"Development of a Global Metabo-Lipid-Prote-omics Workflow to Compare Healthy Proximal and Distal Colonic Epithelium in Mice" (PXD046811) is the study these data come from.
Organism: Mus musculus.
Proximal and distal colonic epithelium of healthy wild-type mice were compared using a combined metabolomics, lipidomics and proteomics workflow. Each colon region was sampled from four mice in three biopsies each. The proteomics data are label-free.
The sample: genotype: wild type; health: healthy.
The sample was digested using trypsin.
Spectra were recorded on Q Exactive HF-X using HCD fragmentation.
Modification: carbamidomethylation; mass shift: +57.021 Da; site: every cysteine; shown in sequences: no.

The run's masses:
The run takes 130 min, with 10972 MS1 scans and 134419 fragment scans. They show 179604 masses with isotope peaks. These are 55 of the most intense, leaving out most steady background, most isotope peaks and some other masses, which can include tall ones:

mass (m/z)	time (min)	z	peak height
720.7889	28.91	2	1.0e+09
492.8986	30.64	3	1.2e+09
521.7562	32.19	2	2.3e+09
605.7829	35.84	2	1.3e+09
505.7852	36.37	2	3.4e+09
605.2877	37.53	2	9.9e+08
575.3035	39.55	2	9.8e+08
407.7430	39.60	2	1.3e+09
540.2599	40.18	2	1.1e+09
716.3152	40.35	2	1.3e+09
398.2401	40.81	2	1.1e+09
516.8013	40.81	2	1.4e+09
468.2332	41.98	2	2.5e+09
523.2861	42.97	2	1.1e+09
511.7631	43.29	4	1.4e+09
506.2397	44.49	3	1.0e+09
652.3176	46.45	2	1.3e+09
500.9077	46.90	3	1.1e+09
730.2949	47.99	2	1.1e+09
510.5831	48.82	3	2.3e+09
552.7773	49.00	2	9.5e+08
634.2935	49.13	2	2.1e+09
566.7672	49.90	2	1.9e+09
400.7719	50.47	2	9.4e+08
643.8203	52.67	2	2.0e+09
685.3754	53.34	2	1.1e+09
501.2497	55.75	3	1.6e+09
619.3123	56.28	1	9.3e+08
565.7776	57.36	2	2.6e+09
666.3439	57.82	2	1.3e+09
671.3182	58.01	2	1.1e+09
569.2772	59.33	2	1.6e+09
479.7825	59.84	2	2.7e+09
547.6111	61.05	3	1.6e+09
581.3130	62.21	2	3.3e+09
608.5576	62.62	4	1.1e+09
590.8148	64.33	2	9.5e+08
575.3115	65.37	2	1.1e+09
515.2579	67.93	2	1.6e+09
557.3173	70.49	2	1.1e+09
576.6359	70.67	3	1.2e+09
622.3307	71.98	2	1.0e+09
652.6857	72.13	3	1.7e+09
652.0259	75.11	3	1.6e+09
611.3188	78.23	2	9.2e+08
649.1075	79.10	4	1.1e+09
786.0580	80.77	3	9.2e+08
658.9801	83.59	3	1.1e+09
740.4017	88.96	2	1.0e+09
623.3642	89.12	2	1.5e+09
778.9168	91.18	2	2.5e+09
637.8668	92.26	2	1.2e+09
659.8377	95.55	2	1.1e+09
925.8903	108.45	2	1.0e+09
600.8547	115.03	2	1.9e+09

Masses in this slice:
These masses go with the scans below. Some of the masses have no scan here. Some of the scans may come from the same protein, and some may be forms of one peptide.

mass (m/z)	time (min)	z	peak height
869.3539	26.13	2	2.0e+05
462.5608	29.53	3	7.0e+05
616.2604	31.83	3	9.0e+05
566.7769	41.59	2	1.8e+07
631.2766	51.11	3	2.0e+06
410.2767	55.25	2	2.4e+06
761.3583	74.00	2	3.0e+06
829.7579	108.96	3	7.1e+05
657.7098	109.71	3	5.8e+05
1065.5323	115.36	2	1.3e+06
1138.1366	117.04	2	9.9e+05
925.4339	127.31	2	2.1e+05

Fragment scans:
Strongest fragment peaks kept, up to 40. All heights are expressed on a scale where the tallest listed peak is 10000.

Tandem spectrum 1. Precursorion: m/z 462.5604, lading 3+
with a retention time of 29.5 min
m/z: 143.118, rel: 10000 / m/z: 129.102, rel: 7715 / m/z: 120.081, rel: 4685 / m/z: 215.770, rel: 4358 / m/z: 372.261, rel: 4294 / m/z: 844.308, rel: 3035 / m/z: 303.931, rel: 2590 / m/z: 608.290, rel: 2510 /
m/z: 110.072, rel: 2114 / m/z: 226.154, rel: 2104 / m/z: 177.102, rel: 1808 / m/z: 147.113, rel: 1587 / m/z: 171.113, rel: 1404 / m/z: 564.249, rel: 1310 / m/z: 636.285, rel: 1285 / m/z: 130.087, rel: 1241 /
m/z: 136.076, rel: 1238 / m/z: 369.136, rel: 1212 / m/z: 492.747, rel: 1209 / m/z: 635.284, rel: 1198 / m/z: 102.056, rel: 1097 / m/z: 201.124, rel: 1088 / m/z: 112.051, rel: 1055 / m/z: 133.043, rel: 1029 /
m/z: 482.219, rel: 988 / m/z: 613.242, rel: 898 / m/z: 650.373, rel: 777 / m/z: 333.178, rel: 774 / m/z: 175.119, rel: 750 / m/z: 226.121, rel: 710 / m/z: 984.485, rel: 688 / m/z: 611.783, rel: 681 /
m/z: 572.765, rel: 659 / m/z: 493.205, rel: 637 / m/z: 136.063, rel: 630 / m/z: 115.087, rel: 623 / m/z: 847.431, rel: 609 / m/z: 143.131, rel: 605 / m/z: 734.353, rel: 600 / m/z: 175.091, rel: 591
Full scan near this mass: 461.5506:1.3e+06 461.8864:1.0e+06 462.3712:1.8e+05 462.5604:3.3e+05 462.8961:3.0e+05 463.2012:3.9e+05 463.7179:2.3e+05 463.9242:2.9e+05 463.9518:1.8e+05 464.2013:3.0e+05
Fragment annotation:
110.072 immonium H
129.102 y1-H2O
130.087 y1-NH3
133.043 immonium C(cam)
143.118 a2
147.113 y1
171.113 b2
369.136 int(ACH)
372.261 y3
482.219 int(IACH)
492.747 y8++
564.249 y9-NH3++
572.765 y9++
608.290 y10++
611.783 b11-NH3++
734.353 y6
847.431 y7
984.485 y8
Candidate sequences: {"GIACHICSDPKK": "confident"}
Source protein: Stabilin-1 (Stab1, Q8R4Y4)

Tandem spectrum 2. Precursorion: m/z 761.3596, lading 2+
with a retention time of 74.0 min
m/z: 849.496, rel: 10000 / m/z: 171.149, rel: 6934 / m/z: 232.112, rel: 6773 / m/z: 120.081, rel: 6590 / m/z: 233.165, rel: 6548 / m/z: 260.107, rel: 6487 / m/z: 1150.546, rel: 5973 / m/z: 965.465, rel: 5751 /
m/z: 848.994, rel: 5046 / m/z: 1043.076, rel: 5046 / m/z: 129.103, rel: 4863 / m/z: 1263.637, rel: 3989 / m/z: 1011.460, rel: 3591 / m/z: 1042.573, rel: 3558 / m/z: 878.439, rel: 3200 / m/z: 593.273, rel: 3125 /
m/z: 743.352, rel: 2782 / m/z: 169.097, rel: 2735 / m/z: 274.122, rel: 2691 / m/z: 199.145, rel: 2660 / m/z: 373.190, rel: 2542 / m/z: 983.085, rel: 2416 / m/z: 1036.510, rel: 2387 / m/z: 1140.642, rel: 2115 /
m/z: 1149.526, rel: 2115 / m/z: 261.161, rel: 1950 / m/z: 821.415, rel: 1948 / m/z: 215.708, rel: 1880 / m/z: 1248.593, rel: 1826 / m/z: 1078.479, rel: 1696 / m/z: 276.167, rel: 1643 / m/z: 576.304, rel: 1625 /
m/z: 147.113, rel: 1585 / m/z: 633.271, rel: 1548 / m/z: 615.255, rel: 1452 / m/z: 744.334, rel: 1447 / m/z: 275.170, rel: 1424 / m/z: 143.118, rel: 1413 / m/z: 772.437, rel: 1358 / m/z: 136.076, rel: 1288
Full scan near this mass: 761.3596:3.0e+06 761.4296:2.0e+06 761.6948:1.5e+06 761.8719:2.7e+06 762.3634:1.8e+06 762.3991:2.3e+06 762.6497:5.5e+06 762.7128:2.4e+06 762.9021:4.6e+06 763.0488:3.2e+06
Fragment annotation:
274.122 b2
276.167 y2
373.190 b3
1078.479 y9
1149.526 y10
1248.593 y11
Candidate sequences: {"ICVAIDECGLDTR": "fairly confident"}
Source protein: Stabilin-1 (Stab1, Q8R4Y4)
Looks chimeric with: CVINASGPFTDSVR/2 at m/z 761.87, with b2 260.107, y7 821.415, y8 878.439, y9 965.465, y10 1036.510, y11 1150.546, y12 1263.637

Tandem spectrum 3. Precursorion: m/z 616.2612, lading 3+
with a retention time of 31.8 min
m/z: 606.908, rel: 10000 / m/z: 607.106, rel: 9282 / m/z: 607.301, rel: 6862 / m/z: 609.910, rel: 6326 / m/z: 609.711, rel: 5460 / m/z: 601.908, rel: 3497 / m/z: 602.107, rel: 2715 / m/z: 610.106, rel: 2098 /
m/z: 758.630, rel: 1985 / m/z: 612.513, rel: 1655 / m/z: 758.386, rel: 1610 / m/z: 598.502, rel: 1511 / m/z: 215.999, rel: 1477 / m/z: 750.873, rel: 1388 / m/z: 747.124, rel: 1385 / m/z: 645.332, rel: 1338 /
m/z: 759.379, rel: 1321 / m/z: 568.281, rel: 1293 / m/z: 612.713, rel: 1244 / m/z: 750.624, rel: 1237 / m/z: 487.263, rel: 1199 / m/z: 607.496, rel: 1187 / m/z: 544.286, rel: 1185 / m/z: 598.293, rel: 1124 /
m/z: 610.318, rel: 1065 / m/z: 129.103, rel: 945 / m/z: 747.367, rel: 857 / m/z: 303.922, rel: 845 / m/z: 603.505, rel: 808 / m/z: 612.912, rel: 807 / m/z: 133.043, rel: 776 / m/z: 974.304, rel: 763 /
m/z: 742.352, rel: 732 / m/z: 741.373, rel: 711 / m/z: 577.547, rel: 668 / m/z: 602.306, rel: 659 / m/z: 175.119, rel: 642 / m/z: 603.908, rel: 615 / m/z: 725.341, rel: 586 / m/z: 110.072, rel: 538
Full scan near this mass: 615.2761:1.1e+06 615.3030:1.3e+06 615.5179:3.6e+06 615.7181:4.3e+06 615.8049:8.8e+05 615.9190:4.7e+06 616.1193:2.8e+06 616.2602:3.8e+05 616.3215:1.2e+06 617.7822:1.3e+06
Fragment annotation:
110.072 immonium H
133.043 immonium C(cam)
175.119 y1
487.263 y4
544.286 y5
645.332 y6
742.352 y7-NH3
759.379 y7
974.304 b9
Candidate sequences: {"GGCSEHADCLNTGPNTR selected as M+1": "fairly confident"}
Source protein: Stabilin-1 (Stab1, Q8R4Y4)

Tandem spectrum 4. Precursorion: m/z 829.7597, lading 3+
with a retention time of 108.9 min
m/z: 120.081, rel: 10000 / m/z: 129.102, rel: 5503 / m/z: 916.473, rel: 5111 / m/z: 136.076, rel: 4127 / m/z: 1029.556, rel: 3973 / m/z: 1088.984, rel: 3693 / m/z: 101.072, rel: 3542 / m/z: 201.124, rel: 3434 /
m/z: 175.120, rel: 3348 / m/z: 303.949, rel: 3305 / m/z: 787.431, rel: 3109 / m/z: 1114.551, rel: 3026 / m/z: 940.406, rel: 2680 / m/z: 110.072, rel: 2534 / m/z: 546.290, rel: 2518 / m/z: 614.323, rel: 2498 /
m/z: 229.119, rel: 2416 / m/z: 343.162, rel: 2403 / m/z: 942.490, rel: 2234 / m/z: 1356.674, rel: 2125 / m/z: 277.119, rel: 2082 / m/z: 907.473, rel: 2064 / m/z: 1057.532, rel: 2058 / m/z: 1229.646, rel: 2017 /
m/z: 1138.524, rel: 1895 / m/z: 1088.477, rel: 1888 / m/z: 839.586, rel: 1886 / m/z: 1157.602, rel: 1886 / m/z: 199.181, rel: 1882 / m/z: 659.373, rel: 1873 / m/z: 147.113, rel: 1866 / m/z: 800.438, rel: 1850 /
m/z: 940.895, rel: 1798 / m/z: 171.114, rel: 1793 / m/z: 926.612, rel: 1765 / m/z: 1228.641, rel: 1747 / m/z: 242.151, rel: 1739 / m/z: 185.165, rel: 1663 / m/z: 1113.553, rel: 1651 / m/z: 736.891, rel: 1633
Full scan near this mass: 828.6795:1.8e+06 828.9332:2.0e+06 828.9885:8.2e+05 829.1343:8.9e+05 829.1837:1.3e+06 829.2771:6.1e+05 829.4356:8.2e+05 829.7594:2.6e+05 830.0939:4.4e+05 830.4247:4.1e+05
Fragment annotation:
101.072 immonium Q
175.120 y1
546.290 y4
659.373 y5
787.431 y6
800.438 b7
916.473 y7
1029.556 y8
1057.532 b9
1157.602 y9
1228.641 y10
1229.646 y10 M+1
Candidate sequences: {"VMKEQALQEAMAQLEQLELER": "confident"}
Source protein: Switch-associated protein 70 (Swap70, Q6A028)

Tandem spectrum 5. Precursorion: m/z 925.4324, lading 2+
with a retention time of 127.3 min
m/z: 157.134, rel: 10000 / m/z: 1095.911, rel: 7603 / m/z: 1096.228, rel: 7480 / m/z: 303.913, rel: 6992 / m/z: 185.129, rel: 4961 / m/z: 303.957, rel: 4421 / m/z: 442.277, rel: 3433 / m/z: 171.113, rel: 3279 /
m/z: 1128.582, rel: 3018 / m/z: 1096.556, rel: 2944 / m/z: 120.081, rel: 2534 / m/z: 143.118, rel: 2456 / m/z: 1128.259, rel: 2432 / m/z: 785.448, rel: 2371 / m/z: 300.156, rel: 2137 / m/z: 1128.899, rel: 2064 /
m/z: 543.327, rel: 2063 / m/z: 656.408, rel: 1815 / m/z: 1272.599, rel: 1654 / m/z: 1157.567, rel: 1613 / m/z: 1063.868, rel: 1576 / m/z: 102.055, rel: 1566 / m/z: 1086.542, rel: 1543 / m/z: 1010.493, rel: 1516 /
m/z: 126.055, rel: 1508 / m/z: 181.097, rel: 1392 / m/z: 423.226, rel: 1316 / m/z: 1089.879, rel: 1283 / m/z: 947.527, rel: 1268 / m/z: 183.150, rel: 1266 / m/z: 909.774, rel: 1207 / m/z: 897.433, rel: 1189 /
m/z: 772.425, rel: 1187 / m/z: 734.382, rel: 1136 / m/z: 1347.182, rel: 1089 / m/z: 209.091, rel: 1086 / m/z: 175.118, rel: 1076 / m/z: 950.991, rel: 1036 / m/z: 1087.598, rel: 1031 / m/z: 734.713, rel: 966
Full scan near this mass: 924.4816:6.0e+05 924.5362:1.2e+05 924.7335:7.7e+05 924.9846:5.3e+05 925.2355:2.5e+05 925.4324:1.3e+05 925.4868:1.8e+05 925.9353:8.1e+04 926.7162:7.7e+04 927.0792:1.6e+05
Fragment annotation:
102.055 immonium E
120.081 immonium F
143.118 a2
171.113 b2
300.156 b3
897.433 y7
1010.493 y8
1157.567 y9
1272.599 y10
Candidate sequences: {"GLEFMDFLEDELTYK": "fairly confident"}
Source protein: Stabilin-1 (Stab1, Q8R4Y4)

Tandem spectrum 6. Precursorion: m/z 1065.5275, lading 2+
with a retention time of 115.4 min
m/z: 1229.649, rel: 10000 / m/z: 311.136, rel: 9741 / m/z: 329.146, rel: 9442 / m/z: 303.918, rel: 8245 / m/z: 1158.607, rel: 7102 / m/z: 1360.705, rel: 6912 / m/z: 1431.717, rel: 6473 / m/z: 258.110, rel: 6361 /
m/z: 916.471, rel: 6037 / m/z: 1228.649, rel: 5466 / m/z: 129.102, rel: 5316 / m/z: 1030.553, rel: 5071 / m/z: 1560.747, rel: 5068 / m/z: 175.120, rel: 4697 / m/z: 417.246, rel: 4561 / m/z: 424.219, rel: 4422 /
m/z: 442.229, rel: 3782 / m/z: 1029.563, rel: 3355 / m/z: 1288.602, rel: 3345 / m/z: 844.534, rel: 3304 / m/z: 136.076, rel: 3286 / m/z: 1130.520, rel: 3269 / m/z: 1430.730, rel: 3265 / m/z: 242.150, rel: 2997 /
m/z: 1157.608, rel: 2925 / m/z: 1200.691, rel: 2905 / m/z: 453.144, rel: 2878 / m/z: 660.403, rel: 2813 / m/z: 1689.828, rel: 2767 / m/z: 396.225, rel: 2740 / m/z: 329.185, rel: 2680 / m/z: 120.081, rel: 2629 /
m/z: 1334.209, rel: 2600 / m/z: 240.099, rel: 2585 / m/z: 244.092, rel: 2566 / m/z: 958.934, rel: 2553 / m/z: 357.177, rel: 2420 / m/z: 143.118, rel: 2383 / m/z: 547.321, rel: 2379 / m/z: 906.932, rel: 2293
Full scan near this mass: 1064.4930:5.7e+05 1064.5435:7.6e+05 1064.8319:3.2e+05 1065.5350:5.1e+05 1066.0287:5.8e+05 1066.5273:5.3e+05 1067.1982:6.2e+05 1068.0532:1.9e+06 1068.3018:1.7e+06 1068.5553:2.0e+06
Against scan 4, this peptide measures about 357.22 Da lighter. Shared peaks include scan 4's y1, y7 and y8.
Fragment annotation:
175.120 y1
240.099 b2-H2O
242.150 int(LQ)
258.110 b2
311.136 b3-H2O
329.146 b3
417.246 y3
424.219 b4-H2O
442.229 b4
916.471 y7
1029.563 y8
1158.607 y9
1229.649 y10
1360.705 y11
1431.717 y12
1560.747 y13
Candidate sequences: {"EQALQEAMAQ(deam)LEQLELER": "fairly confident"}
Source protein: Switch-associated protein 70 (Swap70, Q6A028)

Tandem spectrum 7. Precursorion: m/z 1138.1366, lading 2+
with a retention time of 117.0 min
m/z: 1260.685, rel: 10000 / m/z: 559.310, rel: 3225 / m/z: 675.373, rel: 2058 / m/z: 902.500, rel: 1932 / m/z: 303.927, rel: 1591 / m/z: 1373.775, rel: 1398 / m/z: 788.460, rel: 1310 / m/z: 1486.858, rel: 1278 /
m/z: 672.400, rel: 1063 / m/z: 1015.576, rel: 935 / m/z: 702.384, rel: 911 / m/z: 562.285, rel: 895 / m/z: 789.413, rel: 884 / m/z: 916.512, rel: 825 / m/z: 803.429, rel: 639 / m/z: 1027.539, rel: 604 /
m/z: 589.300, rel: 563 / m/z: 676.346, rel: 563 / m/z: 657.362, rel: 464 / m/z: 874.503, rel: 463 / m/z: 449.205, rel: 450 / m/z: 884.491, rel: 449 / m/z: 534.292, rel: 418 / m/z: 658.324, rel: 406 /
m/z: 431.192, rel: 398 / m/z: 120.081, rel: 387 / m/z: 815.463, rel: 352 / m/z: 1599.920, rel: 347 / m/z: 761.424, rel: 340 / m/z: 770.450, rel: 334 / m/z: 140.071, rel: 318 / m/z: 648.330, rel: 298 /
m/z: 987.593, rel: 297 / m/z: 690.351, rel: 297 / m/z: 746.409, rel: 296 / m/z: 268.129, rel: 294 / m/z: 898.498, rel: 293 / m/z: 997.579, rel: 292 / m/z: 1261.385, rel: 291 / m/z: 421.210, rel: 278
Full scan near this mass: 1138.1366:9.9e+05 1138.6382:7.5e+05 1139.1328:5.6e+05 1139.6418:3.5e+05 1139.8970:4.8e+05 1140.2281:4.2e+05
Fragment annotation:
421.210 int(ASYV)
449.205 int(PTSY)
559.310 y5
562.285 int(PTSYL)
589.300 int(PAASYV)
658.324 b7-H2O
672.400 y6
675.373 int(PTSYLL)
761.424 a8
789.413 b8
874.503 a9
884.491 b9-H2O
902.500 b9
916.512 y8-H2O
987.593 a10
997.579 b10-H2O
1015.576 b10
1260.685 y12
1373.775 y13
1486.858 y14
1599.920 y15
Candidate sequences: {"AGVPTSYLLIPAASYVLPEVSK": "fairly confident"}
Source protein: Translation initiation factor eIF2B subunit delta (Eif2b4, Q61749)

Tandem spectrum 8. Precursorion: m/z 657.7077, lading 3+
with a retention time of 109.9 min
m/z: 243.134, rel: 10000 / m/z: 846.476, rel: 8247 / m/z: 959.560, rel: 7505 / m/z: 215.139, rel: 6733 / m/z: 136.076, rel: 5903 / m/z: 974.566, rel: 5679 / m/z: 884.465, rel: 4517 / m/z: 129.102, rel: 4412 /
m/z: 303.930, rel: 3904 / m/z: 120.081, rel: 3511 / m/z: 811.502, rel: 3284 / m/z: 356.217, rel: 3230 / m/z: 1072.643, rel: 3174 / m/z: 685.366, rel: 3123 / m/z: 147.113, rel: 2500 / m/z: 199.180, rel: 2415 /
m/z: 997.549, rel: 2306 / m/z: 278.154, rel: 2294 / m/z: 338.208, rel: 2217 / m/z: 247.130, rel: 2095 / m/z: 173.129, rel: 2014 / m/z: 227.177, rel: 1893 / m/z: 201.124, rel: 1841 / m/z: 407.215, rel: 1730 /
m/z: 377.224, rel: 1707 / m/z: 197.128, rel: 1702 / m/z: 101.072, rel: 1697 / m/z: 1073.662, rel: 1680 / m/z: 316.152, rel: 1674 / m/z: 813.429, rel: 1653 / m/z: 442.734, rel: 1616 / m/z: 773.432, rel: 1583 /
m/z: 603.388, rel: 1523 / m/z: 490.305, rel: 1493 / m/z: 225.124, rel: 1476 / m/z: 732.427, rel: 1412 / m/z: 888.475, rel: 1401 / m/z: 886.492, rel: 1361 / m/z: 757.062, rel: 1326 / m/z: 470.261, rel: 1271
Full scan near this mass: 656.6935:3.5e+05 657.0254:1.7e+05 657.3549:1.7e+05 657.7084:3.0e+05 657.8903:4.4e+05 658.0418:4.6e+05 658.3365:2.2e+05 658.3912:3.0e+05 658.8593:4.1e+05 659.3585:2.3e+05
Fragment annotation:
101.072 immonium Q
120.081 b2-H2O++
129.102 y1-H2O
136.076 immonium Y
147.113 y1
407.215 b6++
442.734 b7++
685.366 b5
811.502 y7
813.429 b6
884.465 b7
974.566 y8
997.549 b8
Candidate sequences: {"KQEWIQAIYSTIHLLK": "fairly confident"}
Source protein: Switch-associated protein 70 (Swap70, Q6A028)
Looks chimeric with: ELIINEILVMK/2 at m/z 657.89, with b2 243.134, y2 278.154, b3 356.217, y3 377.224, y4 490.305, y5 603.388, y6 732.427, y7 846.476, y8 959.560, y9 1072.643

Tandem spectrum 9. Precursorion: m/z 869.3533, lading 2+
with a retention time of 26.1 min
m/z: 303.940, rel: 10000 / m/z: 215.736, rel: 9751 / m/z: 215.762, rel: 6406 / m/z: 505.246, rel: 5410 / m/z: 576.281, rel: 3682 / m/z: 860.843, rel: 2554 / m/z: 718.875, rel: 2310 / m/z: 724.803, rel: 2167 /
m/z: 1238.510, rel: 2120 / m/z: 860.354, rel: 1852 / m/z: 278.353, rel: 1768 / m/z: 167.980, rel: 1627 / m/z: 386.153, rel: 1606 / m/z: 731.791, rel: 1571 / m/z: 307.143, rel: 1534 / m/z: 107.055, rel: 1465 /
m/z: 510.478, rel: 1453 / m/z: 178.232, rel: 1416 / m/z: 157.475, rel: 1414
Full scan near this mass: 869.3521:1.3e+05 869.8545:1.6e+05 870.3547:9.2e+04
Fragment annotation:
307.143 y2
386.153 b3
505.246 y4
576.281 y5
860.354 precursor-H2O++
860.843 precursor-NH3++
1238.510 y11
Candidate sequences: {"CPQNSQCSAEAPTCK": "fairly confident"}
Source protein: Stabilin-1 (Stab1, Q8R4Y4)

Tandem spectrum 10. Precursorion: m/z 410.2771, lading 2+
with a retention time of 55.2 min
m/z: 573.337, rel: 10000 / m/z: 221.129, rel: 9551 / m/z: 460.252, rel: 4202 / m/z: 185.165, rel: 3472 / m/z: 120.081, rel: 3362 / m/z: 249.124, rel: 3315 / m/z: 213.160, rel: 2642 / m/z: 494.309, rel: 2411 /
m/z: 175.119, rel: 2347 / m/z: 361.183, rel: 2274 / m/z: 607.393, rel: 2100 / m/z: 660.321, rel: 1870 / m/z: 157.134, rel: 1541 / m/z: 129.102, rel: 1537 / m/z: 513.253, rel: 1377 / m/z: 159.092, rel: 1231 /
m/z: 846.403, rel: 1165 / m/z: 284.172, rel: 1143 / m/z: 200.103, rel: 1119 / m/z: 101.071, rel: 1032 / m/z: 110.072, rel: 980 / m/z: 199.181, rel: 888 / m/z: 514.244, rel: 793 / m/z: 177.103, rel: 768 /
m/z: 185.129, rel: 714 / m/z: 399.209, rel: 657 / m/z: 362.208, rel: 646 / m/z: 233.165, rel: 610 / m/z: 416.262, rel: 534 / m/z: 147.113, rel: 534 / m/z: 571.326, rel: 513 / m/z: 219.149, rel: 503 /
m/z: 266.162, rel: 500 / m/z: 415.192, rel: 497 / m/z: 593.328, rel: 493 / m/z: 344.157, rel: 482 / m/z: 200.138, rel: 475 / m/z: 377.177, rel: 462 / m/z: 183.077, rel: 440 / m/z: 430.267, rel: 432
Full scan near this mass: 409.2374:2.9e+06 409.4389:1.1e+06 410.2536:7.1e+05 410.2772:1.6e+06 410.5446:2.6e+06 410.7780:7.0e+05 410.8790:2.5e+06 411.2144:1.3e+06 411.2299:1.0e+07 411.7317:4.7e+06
Fragment annotation:
110.072 immonium H
129.102 y1-H2O
147.113 y1
185.165 a2
213.160 b2
266.162 y2-H2O
284.172 y2
494.309 y4
607.393 y5
Candidate sequences: {"VLLPLHK": "confident"}
Source protein: Serine/threonine-protein phosphatase 2A 56 kDa regulatory subunit (Ppp2r5d, Q7TNL5)
Looks chimeric with: LAQAWFNSHR/3 at m/z 410.54, with y1 175.119, b2 185.129, y3 399.209, y4 513.253, y5 660.321, y6 846.403

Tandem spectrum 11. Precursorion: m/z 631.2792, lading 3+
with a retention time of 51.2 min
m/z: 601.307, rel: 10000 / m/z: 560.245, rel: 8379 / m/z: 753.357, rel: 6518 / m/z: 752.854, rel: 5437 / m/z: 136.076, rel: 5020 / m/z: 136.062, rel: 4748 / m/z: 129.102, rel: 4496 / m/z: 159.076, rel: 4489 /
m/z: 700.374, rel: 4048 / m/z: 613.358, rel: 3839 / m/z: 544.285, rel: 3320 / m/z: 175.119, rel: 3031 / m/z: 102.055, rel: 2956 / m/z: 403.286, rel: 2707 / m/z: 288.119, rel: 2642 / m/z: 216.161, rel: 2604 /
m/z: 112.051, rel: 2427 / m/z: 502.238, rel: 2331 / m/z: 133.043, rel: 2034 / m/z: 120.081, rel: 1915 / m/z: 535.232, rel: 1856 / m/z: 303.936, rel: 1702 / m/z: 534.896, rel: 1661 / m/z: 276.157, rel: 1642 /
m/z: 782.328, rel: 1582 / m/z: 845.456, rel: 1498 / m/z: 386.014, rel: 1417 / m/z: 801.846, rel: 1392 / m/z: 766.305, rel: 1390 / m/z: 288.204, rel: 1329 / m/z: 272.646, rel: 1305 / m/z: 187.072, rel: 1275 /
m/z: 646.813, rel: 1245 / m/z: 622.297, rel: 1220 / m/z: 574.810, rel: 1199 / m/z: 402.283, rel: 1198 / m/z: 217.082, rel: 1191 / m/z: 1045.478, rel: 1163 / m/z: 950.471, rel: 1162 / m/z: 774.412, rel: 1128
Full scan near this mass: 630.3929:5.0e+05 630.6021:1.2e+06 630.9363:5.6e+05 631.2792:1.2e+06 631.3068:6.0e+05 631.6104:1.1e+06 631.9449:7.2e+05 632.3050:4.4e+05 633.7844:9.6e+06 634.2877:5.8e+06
Fragment annotation:
133.043 immonium C(cam)
136.076 immonium Y
175.119 y1
272.646 y5++
544.285 y5
601.307 y6
700.374 y7
782.328 b8
950.471 y9
Candidate sequences: {"GGCHADALCSYVGPGQSR": "fairly confident"}
Source protein: Stabilin-1 (Stab1, Q8R4Y4)

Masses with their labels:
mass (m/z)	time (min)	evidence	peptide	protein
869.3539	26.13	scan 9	CPQNSQCSAEAPTCK	Stab1
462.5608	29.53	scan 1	GIACHICSDPKK	Stab1
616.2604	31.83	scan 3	GGCSEHADCLNTGPNTR selected as M+1	Stab1
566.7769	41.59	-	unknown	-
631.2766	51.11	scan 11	GGCHADALCSYVGPGQSR	Stab1
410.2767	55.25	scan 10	VLLPLHK	Ppp2r5d
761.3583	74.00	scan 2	ICVAIDECGLDTR	Stab1
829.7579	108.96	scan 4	VMKEQALQEAMAQLEQLELER	Swap70
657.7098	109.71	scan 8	KQEWIQAIYSTIHLLK	Swap70
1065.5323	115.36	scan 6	EQALQEAMAQ(deam)LEQLELER	Swap70
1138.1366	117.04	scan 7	AGVPTSYLLIPAASYVLPEVSK	Eif2b4
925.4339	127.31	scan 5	GLEFMDFLEDELTYK	Stab1

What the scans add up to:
- Scans 1, 2, 3, 5, 9 and 11: 6 peptides of Stabilin-1 (Stab1, Q8R4Y4). These scans cover residues 205-219, 765-776, 902-932, 2142-2158 and 2352-2366 of its 2571 residues.
- Scans 4, 6 and 8: 3 peptides of Switch-associated protein 70 (Swap70, Q6A028). These scans cover residues 294-309 and 490-510 of its 585 residues.